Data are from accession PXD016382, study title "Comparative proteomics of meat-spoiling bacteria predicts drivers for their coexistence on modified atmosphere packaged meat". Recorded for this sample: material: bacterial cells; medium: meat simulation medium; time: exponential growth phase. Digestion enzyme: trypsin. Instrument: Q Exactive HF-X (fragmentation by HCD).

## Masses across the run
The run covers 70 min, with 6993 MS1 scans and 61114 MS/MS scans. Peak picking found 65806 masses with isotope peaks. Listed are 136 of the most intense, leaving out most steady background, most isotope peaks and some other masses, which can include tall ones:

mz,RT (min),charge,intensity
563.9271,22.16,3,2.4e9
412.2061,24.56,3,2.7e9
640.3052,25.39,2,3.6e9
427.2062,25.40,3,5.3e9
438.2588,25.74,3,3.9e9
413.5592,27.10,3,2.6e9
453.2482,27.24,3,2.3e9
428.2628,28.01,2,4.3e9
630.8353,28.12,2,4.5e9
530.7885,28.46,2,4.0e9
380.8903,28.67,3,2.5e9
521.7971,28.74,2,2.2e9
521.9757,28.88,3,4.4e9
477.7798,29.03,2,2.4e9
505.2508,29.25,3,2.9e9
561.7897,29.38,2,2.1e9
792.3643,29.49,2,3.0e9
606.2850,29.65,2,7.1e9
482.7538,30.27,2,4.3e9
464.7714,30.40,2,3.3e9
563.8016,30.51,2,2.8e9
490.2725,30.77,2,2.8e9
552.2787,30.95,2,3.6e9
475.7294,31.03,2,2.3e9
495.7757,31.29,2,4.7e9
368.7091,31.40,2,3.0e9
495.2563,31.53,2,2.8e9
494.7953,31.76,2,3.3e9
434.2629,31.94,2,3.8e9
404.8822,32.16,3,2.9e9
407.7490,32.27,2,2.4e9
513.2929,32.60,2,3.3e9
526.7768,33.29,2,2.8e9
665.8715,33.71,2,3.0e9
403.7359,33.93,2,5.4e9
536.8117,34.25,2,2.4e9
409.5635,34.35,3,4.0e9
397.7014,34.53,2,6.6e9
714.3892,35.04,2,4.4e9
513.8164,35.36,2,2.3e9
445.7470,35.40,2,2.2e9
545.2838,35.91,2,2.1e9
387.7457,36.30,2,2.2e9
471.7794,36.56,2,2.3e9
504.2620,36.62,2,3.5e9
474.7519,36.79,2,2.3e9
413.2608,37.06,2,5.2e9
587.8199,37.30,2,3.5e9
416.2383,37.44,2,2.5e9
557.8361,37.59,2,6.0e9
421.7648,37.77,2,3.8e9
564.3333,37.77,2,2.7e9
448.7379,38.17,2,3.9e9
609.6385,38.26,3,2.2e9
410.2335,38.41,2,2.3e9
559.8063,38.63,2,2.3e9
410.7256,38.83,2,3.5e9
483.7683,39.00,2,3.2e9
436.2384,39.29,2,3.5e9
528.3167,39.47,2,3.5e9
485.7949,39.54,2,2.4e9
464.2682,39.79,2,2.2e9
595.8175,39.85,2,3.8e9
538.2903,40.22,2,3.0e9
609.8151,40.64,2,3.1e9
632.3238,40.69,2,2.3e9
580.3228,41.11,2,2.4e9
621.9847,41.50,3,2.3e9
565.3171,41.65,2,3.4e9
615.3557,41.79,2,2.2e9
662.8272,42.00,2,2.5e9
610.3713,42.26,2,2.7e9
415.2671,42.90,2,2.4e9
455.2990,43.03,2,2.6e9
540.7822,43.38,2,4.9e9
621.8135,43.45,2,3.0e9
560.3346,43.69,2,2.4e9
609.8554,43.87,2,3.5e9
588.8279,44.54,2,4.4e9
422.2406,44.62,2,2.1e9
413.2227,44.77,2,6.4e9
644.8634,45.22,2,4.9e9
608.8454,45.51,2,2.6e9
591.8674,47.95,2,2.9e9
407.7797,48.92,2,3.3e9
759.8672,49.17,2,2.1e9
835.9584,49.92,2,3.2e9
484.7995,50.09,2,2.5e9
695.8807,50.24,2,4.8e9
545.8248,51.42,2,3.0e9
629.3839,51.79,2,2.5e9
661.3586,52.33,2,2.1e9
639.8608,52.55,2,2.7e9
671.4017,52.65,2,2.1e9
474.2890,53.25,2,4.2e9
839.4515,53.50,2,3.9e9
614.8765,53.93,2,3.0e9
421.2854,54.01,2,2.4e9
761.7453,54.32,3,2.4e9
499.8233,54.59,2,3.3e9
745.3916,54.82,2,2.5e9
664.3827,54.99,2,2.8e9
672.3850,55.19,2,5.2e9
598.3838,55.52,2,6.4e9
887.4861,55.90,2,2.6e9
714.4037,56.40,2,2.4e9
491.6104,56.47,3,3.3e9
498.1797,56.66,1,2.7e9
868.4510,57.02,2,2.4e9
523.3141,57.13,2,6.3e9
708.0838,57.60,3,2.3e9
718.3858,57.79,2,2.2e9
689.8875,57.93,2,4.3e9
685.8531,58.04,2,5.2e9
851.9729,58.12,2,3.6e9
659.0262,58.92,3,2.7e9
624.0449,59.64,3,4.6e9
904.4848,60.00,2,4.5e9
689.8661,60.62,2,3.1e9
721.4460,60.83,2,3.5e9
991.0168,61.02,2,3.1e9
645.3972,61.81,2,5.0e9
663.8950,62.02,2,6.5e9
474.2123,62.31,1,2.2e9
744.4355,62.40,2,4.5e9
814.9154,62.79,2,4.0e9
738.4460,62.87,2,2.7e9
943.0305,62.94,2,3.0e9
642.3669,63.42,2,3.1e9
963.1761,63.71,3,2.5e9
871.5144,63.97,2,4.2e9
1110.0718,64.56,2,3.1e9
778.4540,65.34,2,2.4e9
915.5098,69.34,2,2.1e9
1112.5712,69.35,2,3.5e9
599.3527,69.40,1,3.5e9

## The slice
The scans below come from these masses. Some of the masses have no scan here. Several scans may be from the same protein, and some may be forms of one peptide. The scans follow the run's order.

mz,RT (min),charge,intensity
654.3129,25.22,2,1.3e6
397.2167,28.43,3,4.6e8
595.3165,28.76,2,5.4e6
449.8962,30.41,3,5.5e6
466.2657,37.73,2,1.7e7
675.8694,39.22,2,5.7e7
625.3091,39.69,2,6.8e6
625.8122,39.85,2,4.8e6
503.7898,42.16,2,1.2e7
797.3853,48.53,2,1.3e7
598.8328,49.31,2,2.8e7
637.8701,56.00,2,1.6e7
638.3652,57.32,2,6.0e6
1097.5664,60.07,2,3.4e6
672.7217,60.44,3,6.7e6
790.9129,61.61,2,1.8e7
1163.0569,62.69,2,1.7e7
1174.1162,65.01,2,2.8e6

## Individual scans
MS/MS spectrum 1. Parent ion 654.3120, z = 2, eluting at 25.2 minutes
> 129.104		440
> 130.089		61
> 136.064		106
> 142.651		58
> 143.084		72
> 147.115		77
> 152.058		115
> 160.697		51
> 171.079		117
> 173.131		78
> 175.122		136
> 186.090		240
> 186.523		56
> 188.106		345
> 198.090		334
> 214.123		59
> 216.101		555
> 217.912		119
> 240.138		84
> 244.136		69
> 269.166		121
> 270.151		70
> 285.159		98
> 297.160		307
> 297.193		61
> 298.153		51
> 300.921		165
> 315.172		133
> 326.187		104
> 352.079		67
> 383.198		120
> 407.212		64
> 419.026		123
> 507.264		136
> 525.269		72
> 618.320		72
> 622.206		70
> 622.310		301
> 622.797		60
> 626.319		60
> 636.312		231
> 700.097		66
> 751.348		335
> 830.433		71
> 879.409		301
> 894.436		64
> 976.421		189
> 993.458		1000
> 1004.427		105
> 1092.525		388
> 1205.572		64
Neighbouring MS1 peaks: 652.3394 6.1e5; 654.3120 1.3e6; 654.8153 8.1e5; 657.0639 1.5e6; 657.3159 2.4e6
Peak assignments: 175.122 = y1, 407.212 = y3, 622.310 = y5, 751.348 = y6, 879.409 = y7, 993.458 = y8, 1092.525 = y9, 216.101 = b2, 315.172 = b3, 976.421 = y8-NH3, 198.090 = b2-H2O, 297.160 = b3-H2O, 188.106 = a2, 214.123 = int. VN
Proposed peptides: {"NTVNQENTTMR": 0.99}
Protein: VOC family protein (MX635_10070, A0AAW8RCA3)

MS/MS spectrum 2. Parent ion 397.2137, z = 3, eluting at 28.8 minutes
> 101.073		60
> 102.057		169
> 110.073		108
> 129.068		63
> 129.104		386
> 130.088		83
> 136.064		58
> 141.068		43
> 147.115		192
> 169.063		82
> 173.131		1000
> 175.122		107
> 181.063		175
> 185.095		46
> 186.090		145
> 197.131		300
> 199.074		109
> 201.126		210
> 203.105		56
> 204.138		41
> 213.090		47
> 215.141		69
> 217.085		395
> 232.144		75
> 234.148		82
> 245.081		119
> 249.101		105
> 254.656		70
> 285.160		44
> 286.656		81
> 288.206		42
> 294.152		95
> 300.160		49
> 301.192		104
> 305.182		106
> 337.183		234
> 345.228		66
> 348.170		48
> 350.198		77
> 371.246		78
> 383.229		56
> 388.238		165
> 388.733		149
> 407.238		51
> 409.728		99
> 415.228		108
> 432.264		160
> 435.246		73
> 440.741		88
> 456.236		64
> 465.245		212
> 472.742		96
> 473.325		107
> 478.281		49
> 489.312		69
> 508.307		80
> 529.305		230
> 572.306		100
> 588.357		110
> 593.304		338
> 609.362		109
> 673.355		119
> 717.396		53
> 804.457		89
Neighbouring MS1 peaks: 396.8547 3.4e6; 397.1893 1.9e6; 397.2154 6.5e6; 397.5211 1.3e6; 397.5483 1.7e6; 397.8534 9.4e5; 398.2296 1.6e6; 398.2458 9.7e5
Peak assignments: 147.115 = y1, 473.325 = y4, 588.357 = y5, 717.396 = y6, 409.728 = y7^2, 129.104 = y1-H2O, 130.088 = y1-NH3, 350.198 = y6-H2O^2, 465.245 = y8-H2O^2, 102.057 = a1, 215.141 = a2
Proposed peptides: {"ELETEDGLRK": 0.90}
Protein: Regulatory protein RecX (recX, A0A7Z8D0J6)

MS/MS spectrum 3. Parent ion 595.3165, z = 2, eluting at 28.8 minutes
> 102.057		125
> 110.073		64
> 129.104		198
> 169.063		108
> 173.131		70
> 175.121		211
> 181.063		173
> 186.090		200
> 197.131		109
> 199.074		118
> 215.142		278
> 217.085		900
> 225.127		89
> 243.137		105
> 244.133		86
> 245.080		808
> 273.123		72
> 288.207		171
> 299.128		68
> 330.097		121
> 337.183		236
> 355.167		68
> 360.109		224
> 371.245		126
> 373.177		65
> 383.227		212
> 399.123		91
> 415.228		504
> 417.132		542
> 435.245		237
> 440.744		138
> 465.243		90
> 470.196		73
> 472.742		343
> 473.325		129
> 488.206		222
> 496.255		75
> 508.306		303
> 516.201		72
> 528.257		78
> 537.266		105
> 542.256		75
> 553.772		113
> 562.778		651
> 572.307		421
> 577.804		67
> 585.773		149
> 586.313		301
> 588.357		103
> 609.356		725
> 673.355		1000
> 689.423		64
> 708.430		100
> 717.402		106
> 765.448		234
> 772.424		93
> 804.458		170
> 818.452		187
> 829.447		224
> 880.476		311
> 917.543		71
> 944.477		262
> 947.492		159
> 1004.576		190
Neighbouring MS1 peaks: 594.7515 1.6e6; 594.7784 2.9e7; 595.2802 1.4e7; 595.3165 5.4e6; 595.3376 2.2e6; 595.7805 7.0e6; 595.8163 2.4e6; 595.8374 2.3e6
The same neutral mass as scan 2, in a different charge state and at about the same time. Shared peaks include scan 2's y4, y5 and y6.
Peak assignments: 473.325 = y4, 588.357 = y5, 717.402 = y6, 818.452 = y7, 947.492 = y8, 243.137 = b2, 129.104 = y1-H2O, 465.243 = y8-H2O^2, 225.127 = b2-H2O, 102.057 = a1, 215.142 = a2, 586.313 = parent-H2O^2
Proposed peptides: {"ELETEDGLRK": 0.90}
Protein: Regulatory protein RecX (recX, A0A7Z8D0J6)
Another precursor seems to contribute: DEDGVTHM[+15.9949]LR/2 at m/z 594.78, with 175.121 = y1, 245.080 = b2, 288.207 = y2, 360.109 = b3, 417.132 = b4, 435.245 = y3, 516.201 = b5, 572.307 = y4, 673.355 = y5, 772.424 = y6, 829.447 = y7, 944.477 = y8

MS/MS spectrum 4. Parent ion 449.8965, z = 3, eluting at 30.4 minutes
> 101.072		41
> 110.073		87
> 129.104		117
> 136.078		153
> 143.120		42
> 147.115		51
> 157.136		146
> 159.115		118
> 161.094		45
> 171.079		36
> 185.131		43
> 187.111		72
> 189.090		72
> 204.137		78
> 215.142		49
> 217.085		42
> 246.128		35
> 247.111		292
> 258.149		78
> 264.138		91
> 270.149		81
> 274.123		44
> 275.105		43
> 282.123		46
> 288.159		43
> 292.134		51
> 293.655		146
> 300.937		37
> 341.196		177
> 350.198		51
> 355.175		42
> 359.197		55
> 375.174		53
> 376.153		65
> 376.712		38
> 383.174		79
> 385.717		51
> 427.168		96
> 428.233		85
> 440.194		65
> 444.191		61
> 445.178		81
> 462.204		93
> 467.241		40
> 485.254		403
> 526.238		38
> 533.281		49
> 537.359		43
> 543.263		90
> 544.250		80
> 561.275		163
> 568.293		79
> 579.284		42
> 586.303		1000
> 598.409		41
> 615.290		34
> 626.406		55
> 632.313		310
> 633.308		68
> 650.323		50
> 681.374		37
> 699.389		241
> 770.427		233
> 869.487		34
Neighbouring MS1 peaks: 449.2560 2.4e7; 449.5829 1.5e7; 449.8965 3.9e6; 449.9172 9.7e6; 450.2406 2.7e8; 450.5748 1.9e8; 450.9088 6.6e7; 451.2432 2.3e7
Peak assignments: none made
Proposed peptides: no confident match

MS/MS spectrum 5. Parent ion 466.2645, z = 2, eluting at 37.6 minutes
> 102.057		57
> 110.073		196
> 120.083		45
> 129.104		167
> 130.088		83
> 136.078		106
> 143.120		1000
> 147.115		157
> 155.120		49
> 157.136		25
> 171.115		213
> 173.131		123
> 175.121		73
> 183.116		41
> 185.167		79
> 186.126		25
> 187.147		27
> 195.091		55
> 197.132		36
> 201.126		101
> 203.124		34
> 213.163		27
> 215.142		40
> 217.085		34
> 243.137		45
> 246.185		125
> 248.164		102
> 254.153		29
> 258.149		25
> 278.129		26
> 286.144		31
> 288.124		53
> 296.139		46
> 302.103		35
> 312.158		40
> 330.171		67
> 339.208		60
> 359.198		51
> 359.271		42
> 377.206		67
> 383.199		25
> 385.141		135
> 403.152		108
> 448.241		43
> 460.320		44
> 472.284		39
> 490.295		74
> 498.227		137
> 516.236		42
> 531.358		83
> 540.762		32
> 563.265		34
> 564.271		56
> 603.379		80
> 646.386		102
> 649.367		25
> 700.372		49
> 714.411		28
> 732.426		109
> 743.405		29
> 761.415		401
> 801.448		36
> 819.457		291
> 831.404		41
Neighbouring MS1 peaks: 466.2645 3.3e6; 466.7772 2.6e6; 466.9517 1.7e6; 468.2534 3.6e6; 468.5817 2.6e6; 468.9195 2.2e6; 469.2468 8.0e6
Peak assignments: 147.115 = y1, 246.185 = y2, 359.271 = y3, 460.320 = y4, 531.358 = y5, 646.386 = y6, 761.415 = y7, 171.115 = b2, 286.144 = b3, 129.104 = y1-H2O, 130.088 = y1-NH3, 743.405 = y7-H2O, 143.120 = a2, 258.149 = a3, 185.167 = int. IV-CO, 187.147 = int. TI-CO, 197.132 = int. TI-H2O, 213.163 = int. IV, 215.142 = int. TI, 288.124 = int. DAT, 302.103 = int. DDA, 403.152 = int. DDAT
Proposed peptides: {"GLDDATIVK": 0.99}
Protein: Regulatory protein RecX (recX, A0A7Z8D0J6)
Another precursor seems to contribute: ISEILETK/2 at m/z 466.78, with 201.126 = b2, 248.164 = y2, 330.171 = b3, 377.206 = y3, 490.295 = y4, 603.379 = y5, 732.426 = y6, 819.457 = y7

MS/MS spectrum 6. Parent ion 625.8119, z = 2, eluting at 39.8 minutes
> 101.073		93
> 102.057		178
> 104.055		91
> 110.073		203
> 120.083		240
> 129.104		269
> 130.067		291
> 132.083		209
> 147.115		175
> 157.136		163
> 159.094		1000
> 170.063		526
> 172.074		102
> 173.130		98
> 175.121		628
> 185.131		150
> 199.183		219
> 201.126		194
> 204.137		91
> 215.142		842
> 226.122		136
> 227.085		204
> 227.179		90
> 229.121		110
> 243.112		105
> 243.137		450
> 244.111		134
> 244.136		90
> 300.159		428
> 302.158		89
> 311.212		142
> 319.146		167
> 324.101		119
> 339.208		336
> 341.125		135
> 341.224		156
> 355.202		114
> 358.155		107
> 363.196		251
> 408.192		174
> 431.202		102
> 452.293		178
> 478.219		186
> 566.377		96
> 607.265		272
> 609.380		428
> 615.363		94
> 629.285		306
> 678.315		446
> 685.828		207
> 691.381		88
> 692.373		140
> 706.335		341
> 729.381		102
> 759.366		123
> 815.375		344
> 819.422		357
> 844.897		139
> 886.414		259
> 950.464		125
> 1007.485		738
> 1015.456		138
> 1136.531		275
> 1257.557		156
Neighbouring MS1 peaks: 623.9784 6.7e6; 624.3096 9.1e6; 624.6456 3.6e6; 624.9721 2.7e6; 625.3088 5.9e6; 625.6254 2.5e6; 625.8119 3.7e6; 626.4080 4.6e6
Peak assignments: 147.115 = y1, 363.196 = y3, 478.219 = y4, 607.265 = y5, 706.335 = y6, 819.422 = y7, 950.464 = y8, 1007.485 = y9, 1136.531 = y10, 243.137 = b2, 300.159 = b3, 431.202 = b4, 129.104 = y1-H2O, 215.142 = a2, 302.158 = int. GML, 102.057 = imm E, 104.055 = imm M
Proposed peptides: {"IEGMLVEDSEK selected as M+1": 0.99}
Protein: DegV family protein (CKN69_00310, A0A2R7ZY11)

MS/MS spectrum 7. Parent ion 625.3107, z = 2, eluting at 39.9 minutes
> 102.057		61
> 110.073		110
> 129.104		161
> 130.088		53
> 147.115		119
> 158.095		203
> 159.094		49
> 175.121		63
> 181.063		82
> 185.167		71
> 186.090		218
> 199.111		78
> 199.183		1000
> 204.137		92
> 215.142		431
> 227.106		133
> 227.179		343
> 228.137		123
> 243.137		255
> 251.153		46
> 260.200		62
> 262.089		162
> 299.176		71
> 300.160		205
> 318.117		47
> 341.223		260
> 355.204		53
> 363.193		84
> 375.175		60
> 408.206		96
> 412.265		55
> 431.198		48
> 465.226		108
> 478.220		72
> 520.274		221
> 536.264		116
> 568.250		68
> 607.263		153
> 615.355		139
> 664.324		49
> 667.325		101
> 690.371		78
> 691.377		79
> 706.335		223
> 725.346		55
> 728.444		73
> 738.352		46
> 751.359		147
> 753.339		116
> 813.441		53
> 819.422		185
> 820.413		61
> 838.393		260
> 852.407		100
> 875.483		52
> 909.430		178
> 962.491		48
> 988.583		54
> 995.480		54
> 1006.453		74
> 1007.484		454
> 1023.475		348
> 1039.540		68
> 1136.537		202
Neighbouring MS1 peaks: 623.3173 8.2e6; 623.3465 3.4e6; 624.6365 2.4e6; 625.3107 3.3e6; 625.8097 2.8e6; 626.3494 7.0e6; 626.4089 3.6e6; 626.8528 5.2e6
Peak assignments: 147.115 = y1, 363.193 = y3, 478.220 = y4, 607.263 = y5, 706.335 = y6, 819.422 = y7, 1007.484 = y9, 1136.537 = y10, 243.137 = b2, 300.160 = b3, 431.198 = b4, 129.104 = y1-H2O, 130.088 = y1-NH3, 215.142 = a2, 318.117 = int. EGM, 102.057 = imm E
Proposed peptides: {"IEGMLVEDSEK": 0.99}
Protein: DegV family protein (CKN69_00310, A0A2R7ZY11)

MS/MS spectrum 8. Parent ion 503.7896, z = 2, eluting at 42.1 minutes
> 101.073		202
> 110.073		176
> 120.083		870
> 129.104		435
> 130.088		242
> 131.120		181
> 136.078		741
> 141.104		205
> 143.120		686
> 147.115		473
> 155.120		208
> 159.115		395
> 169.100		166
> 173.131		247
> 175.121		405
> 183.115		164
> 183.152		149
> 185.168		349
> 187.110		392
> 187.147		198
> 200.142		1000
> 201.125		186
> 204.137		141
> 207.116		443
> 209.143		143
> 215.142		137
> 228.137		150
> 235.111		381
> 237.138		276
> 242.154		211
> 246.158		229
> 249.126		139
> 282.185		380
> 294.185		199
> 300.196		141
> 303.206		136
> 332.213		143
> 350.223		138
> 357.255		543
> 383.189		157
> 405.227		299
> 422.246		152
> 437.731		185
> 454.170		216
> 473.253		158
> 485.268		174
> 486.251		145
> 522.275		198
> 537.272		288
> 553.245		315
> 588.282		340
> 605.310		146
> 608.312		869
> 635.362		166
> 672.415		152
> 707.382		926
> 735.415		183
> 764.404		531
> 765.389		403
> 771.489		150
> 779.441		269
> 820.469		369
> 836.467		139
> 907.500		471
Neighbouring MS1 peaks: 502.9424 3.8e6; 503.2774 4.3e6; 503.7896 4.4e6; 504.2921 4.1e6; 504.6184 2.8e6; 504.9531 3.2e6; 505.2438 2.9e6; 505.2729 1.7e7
Peak assignments: 147.115 = y1, 294.185 = y2, 422.246 = y3, 537.272 = y4, 608.312 = y5, 707.382 = y6, 820.469 = y7, 907.500 = y8, 187.110 = b2, 300.196 = b3, 129.104 = y1-H2O, 130.088 = y1-NH3, 169.100 = b2-H2O, 282.185 = b3-H2O, 159.115 = a2, 101.073 = imm Q, 120.083 = imm F
Proposed peptides: {"VSIVADQFK": 0.99}
Protein: VOC family protein (MX635_10070, A0AAW8RCA3)

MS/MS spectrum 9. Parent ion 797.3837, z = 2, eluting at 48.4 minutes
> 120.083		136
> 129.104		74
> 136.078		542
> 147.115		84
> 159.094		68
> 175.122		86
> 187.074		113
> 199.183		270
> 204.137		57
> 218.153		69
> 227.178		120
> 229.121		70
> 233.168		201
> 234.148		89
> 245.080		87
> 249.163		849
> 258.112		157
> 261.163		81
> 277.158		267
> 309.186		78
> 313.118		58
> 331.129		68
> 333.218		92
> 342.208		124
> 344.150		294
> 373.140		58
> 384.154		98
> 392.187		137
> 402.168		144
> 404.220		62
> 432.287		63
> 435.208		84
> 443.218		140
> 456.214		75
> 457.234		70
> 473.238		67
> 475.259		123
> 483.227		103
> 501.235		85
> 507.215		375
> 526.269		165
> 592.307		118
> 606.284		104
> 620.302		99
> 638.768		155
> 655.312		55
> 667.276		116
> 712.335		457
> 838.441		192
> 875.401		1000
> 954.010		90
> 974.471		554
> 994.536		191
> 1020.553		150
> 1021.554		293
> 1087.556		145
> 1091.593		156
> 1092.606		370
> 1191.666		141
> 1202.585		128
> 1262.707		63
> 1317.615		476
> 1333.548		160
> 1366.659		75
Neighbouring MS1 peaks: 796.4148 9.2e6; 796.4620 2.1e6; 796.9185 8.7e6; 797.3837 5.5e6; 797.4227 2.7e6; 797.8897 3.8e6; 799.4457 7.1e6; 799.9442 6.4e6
Peak assignments: 175.122 = y1, 526.269 = y4, 655.312 = y5, 712.335 = y6, 875.401 = y7, 974.471 = y8, 1087.556 = y9, 1202.585 = y10, 1317.615 = y11, 277.158 = b2, 392.187 = b3, 507.215 = b4, 620.302 = b5, 249.163 = a2, 592.307 = a5, 187.074 = int. GE, 229.121 = int. ID, 344.150 = int. IDD, 443.218 = int. DDLV, 457.234 = int. IDDL, 136.078 = imm Y
Proposed peptides: {"YIDDLVYGESYTR": 0.99}
Protein: Regulatory protein RecX (recX, A0A7Z8D0J6)
Another precursor seems to contribute: GSGEAVAGETVAMVVSK/2 at m/z 796.42, with 147.115 = y1, 234.148 = y2, 331.129 = b4, 333.218 = y3, 402.168 = b5, 432.287 = y4, 501.235 = b6, 1020.553 = y10, 1091.593 = y11

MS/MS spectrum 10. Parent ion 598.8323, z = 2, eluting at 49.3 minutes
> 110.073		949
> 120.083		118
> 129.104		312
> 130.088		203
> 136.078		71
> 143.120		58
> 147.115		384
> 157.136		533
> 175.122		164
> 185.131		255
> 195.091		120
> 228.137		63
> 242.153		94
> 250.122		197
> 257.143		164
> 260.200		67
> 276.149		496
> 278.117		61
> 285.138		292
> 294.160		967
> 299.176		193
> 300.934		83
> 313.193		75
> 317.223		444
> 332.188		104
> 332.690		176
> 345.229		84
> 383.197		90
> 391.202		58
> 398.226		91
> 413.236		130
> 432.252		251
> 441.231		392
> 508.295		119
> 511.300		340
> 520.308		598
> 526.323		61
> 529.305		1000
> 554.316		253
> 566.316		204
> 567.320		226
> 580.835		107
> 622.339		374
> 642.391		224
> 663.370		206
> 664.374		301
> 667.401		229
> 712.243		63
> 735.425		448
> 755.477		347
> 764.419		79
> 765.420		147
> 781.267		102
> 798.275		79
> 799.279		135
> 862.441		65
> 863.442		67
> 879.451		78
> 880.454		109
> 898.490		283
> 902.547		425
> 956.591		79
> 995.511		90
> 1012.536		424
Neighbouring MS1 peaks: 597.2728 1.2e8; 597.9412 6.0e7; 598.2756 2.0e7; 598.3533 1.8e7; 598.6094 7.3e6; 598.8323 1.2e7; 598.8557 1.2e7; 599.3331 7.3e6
Peak assignments: 175.122 = y1, 345.229 = y3, 508.295 = y4, 622.339 = y5, 735.425 = y6, 898.490 = y7, 1012.536 = y8, 185.131 = b2, 299.176 = b3, 441.231 = y7-NH3^2, 995.511 = y8-NH3, 157.136 = a2, 391.202 = int. LNY, 136.078 = imm Y
Proposed peptides: {"ALNYLNYGLR": 0.99}
Protein: Regulatory protein RecX (recX, A0A7Z8D0J6)
Another precursor seems to contribute: GHGNDDDSLDTPPFFR/3 at m/z 597.27, with 195.091 = b2, 566.316 = y4, 663.370 = y5, 764.419 = y6, 798.275 = b8, 879.451 = y7

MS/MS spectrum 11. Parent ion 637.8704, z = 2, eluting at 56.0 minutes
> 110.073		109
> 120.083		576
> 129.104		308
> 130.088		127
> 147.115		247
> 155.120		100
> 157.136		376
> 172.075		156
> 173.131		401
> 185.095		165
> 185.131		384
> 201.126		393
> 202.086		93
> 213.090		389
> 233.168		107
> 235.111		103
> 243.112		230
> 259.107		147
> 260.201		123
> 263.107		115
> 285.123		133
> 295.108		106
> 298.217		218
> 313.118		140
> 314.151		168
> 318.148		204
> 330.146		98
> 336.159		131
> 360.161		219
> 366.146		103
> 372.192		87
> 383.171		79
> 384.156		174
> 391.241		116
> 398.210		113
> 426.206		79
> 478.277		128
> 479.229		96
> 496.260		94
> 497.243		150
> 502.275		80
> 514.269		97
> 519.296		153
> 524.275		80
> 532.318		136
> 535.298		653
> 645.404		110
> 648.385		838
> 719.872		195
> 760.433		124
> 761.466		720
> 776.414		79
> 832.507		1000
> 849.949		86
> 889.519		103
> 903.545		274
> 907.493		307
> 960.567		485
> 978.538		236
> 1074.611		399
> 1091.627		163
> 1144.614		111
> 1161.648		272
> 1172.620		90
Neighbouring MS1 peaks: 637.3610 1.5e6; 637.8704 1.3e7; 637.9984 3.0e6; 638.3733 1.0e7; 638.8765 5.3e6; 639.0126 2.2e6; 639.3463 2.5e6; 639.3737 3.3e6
Peak assignments: 147.115 = y1, 260.201 = y2, 391.241 = y3, 478.277 = y4, 535.298 = y5, 648.385 = y6, 761.466 = y7, 832.507 = y8, 903.545 = y9, 960.567 = y10, 1074.611 = y11, 1161.648 = y12, 201.126 = b2, 372.192 = b4, 514.269 = b6, 129.104 = y1-H2O, 130.088 = y1-NH3, 1144.614 = y12-NH3, 426.206 = b5-NH3, 496.260 = b6-H2O, 497.243 = b6-NH3, 173.131 = a2, 172.075 = int. NG, 202.086 = int. SN, 243.112 = int. NGA, 259.107 = int. SNG, 314.151 = int. NGAA, 330.146 = int. SNGA
Proposed peptides: {"LSNGAAILGSMLK": 0.99}
Protein: DegV family protein (CKN69_00310, A0A2R7ZY11)
Another precursor seems to contribute: AILAFDLGGTAVK/2 at m/z 638.38, with 185.131 = b2, 298.217 = b3, 532.318 = y6, 645.404 = y7, 760.433 = y8, 978.538 = y10, 1091.627 = y11

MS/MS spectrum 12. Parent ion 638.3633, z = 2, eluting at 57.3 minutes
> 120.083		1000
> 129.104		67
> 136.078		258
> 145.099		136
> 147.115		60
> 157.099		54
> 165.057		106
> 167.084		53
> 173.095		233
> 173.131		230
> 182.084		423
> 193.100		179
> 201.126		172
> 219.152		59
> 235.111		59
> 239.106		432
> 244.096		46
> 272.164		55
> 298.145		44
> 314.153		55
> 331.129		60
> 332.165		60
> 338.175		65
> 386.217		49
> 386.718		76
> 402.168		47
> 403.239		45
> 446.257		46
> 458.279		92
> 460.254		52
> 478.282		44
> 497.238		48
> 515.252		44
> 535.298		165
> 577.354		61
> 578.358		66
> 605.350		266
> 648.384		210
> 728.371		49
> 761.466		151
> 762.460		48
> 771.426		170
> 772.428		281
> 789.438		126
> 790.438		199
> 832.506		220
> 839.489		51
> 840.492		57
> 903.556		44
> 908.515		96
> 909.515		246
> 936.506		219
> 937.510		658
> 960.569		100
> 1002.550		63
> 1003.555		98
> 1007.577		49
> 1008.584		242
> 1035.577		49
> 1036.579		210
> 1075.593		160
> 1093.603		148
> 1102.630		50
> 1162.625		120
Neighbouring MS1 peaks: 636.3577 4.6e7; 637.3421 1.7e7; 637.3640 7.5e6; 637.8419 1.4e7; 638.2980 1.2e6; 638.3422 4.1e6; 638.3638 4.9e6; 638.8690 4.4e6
Against scan 11, the neutral mass is about 0.99 Da heavier. Recurring here: scan 11's b2, y1, y5, y6, y7, y8 and y10. Moved by the same mass: that scan's b6 to 515.252, y11 to 1075.593, y12 to 1162.625.
Peak assignments: 147.115 = y1, 535.298 = y5, 648.384 = y6, 761.466 = y7, 832.506 = y8, 960.569 = y10, 1075.593 = y11, 1162.625 = y12, 201.126 = b2, 515.252 = b6, 129.104 = y1-H2O, 298.145 = b3-H2O, 497.238 = b6-H2O, 173.131 = a2
Proposed peptides: {"LSN[+0.9840]GAAILGSMLK": 0.99}
Protein: DegV family protein (CKN69_00310, A0A2R7ZY11)

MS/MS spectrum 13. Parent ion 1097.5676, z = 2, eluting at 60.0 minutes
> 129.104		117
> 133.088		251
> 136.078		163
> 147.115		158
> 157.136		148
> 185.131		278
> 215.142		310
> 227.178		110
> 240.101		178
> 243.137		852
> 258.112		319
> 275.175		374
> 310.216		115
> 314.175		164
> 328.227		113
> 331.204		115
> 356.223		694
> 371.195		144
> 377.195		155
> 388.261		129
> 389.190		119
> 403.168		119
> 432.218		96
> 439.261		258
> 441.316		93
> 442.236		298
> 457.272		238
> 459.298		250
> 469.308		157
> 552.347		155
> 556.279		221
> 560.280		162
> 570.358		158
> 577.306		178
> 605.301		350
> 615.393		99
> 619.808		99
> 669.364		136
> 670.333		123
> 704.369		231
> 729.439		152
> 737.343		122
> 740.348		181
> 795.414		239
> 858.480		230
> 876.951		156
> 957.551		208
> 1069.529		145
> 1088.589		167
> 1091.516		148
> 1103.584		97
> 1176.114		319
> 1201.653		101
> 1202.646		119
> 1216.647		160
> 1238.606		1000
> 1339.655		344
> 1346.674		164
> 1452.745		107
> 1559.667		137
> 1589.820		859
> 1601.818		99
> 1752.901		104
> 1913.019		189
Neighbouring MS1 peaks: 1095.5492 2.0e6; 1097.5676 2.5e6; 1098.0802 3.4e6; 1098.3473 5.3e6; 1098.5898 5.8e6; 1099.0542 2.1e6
Peak assignments: 147.115 = y1, 275.175 = y3, 388.261 = y4, 459.298 = y5, 615.393 = y7, 729.439 = y8, 858.480 = y9, 957.551 = y10, 1088.589 = y11, 1216.647 = y12, 1589.820 = y15, 795.414 = y15^2, 1752.901 = y16, 876.951 = y16^2, 185.131 = b2, 314.175 = b3, 442.236 = b4, 605.301 = b5, 129.104 = y1-H2O, 157.136 = a2, 577.306 = a5, 371.195 = int. LEQ, 389.190 = int. QYP, 136.078 = imm Y
Proposed peptides: {"ALEQYPFEQMVENGVAIGAK": 0.99}
Protein: Regulatory protein RecX (recX, A0A7Z8D0J6)

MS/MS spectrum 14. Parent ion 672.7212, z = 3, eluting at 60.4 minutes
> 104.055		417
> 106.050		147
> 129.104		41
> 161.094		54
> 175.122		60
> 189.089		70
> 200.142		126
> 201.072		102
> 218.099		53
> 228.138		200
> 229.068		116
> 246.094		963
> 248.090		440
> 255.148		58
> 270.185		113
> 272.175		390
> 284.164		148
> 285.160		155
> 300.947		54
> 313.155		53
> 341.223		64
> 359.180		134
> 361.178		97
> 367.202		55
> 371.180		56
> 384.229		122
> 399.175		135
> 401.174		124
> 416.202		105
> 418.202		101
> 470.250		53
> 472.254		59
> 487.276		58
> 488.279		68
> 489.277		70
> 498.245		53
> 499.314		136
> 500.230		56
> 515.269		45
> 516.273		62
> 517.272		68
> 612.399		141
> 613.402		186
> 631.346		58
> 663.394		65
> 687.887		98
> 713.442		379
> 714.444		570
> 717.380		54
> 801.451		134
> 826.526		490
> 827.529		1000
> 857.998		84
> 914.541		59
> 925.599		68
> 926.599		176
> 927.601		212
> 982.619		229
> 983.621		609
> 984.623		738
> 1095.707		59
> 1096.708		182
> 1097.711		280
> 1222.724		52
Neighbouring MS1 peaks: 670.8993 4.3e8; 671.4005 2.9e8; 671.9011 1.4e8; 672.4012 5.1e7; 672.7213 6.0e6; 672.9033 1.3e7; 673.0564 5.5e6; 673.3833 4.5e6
Peak assignments: 717.380 = y7, 631.346 = y12^2, 687.887 = y13^2, 801.451 = y15^2, 857.998 = y16^2, 914.541 = y17^2, 189.089 = b2, 129.104 = y1-H2O, 472.254 = y9-NH3^2, 284.164 = b3-H2O, 161.094 = a2
Proposed peptides: {"STLLNILSTLDKPTSGEVK": 0.90}
Protein: Bacitracin ABC transporter ATP-binding protein (CKN69_05525, A0A7Z8CZ33)

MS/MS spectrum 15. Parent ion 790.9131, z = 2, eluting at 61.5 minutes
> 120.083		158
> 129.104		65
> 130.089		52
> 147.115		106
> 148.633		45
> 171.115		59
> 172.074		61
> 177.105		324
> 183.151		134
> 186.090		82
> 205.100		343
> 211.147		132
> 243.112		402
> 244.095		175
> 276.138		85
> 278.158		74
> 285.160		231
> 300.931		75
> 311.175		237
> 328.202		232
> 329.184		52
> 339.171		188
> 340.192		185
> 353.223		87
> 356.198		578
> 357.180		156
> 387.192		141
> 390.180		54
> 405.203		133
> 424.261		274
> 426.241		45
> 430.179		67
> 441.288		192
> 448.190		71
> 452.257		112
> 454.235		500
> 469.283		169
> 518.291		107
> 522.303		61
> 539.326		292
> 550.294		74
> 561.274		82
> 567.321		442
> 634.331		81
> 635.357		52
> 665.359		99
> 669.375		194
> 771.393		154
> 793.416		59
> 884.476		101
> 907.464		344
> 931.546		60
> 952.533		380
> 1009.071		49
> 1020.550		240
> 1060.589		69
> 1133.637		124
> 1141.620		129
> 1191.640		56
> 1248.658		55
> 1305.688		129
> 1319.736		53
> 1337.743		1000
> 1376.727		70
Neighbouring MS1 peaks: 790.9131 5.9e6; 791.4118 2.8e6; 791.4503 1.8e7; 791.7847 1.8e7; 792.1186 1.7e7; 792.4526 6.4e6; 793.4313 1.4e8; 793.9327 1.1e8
Peak assignments: 147.115 = y1, 405.203 = y3, 518.291 = y4, 665.359 = y5, 793.416 = y6, 907.464 = y7, 454.235 = y7^2, 1020.550 = y8, 1133.637 = y9, 567.321 = y9^2, 1248.658 = y10, 1305.688 = y11, 1376.727 = y12, 205.100 = b2, 276.138 = b3, 448.190 = b5, 561.274 = b6, 129.104 = y1-H2O, 130.089 = y1-NH3, 387.192 = y3-H2O, 430.179 = b5-H2O, 177.105 = a2, 244.095 = int. AGD, 356.198 = int. INQ, 357.180 = int. AGDL, 390.180 = int. NQF, 469.283 = int. LINQ, 120.083 = imm F
Proposed peptides: {"GFAGDLINQFIEEK": 0.99}
Protein: Regulatory protein RecX (recX, A0A7Z8D0J6)

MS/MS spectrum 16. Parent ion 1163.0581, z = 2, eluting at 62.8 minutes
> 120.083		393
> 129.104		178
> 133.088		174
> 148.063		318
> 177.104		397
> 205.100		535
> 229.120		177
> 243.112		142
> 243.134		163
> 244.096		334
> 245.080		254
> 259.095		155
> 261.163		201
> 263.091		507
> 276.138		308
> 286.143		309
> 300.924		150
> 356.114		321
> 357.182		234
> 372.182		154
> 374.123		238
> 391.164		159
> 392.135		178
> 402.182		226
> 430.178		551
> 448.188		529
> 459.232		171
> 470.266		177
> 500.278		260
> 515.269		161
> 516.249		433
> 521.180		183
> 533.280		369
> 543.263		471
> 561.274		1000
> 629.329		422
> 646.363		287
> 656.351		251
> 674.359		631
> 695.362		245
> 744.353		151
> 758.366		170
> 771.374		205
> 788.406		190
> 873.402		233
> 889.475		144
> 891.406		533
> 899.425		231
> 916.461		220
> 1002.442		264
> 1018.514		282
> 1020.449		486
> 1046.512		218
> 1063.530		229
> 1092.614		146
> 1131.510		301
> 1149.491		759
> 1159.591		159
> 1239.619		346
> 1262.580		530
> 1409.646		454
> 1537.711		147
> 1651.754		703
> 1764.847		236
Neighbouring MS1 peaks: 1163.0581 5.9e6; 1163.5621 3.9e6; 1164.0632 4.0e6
Against scan 15, this peptide measures about 744.29 Da heavier. Recurring here: scan 15's b2, b3, b5 and b6. Moved by the same mass: scan 15's y1 to 891.406 (y7 here), y3 to 1149.491 (y9 here), y4 to 1262.580 (y10 here), y5 to 1409.646 (y11 here), y6 to 1537.711 (y12 here).
Peak assignments: 148.063 = y1, 263.091 = y2, 392.135 = y3, 521.180 = y4, 891.406 = y7, 1020.449 = y8, 1149.491 = y9, 1262.580 = y10, 1409.646 = y11, 1537.711 = y12, 1651.754 = y13, 1764.847 = y14, 205.100 = b2, 276.138 = b3, 448.188 = b5, 561.274 = b6, 674.359 = b7, 788.406 = b8, 916.461 = b9, 1063.530 = b10, 245.080 = y2-H2O, 374.123 = y3-H2O, 873.402 = y7-H2O, 1002.442 = y8-H2O, 430.178 = b5-H2O, 543.263 = b6-H2O, 656.351 = b7-H2O, 771.374 = b8-NH3, 1046.512 = b10-NH3, 1159.591 = b11-NH3, 177.104 = a2, 533.280 = a6, 646.363 = a7, 229.120 = int. DL, 243.112 = int. NQ, 244.096 = int. AGD, 259.095 = int. EE, 261.163 = int. FI, 286.143 = int. GDL, 357.182 = int. AGDL, 372.182 = int. IEE, 391.164 = int. FAGD, 500.278 = int. IEEK, 120.083 = imm F
Proposed peptides: {"GFAGDLINQFIEEKELEEDE": 0.99}
Protein: Regulatory protein RecX (recX, A0A7Z8D0J6)

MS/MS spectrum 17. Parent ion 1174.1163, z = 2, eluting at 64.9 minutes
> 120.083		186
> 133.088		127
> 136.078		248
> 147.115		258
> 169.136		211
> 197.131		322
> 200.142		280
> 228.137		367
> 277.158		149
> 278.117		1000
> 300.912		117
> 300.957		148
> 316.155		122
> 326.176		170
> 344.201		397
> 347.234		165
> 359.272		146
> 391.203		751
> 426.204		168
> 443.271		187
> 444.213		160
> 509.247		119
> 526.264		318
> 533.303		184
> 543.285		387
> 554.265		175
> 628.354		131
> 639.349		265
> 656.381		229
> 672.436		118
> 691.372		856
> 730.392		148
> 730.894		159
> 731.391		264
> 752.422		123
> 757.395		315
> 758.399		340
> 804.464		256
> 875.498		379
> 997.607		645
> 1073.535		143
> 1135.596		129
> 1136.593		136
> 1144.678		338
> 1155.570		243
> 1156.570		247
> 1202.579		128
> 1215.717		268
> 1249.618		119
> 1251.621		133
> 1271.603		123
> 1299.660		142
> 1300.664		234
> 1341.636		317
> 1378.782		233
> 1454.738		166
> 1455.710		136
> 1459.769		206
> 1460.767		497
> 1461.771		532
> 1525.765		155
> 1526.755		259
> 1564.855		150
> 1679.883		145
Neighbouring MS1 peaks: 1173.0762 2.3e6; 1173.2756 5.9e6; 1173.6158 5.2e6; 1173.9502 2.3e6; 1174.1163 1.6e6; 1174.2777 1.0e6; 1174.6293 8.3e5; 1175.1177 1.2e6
Peak assignments: 147.115 = y1, 359.272 = y3, 672.436 = y6, 997.607 = y9, 1144.678 = y10, 1215.717 = y11, 1378.782 = y12, 1564.855 = y14, 1679.883 = y15, 278.117 = b2, 391.203 = b3, 554.265 = b4, 326.176 = int. PID, 639.349 = int. PIDEAI, 120.083 = imm F, 136.078 = imm Y
Proposed peptides: {"YNIYLDGEYAFPIDEAILVK selected as M+1": 0.99}
Protein: Regulatory protein RecX (recX, A0A7Z8D0J6)

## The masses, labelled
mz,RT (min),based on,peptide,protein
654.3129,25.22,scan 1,NTVNQENTTMR,VOC family protein (A0AAW8RCA3)
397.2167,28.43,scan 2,ELETEDGLRK,recX
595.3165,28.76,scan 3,ELETEDGLRK,recX
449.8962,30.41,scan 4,unknown,-
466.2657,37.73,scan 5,GLDDATIVK,recX
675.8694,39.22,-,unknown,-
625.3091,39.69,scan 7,IEGMLVEDSEK,DegV family protein (A0A2R7ZY11)
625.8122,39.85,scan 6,IEGMLVEDSEK selected as M+1,DegV family protein (A0A2R7ZY11)
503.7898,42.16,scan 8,VSIVADQFK,VOC family protein (A0AAW8RCA3)
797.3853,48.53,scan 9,YIDDLVYGESYTR,recX
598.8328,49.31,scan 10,ALNYLNYGLR,recX
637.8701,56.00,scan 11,LSNGAAILGSMLK,DegV family protein (A0A2R7ZY11)
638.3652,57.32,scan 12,LSN[+0.9840]GAAILGSMLK,DegV family protein (A0A2R7ZY11)
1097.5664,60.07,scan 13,ALEQYPFEQMVENGVAIGAK,recX
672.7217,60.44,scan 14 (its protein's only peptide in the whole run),STLLNILSTLDKPTSGEVK,Bacitracin ABC transporter ATP-binding protein (A0A7Z8CZ33) (rests on one peptide)
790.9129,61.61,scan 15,GFAGDLINQFIEEK,recX
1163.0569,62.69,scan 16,GFAGDLINQFIEEKELEEDE,recX
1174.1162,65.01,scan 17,YNIYLDGEYAFPIDEAILVK selected as M+1,recX

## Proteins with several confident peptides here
- Scans 1 and 8: 2 peptides of VOC family protein (MX635_10070, A0AAW8RCA3). These scans cover residues 33-43 and 151-159 of its 297 residues.
- Scans 2, 3, 5, 9, 10, 13, 15, 16 and 17: 8 peptides of Regulatory protein RecX (recX, A0A7Z8D0J6). These scans cover residues 28-47, 63-72, 77-86, 117-129, 150-178 and 260-279 of its 279 residues.
- Scans 6, 7, 11 and 12: 2 peptides of DegV family protein (CKN69_00310, A0A2R7ZY11). These scans cover residues 172-184 and 212-222 of its 287 residues.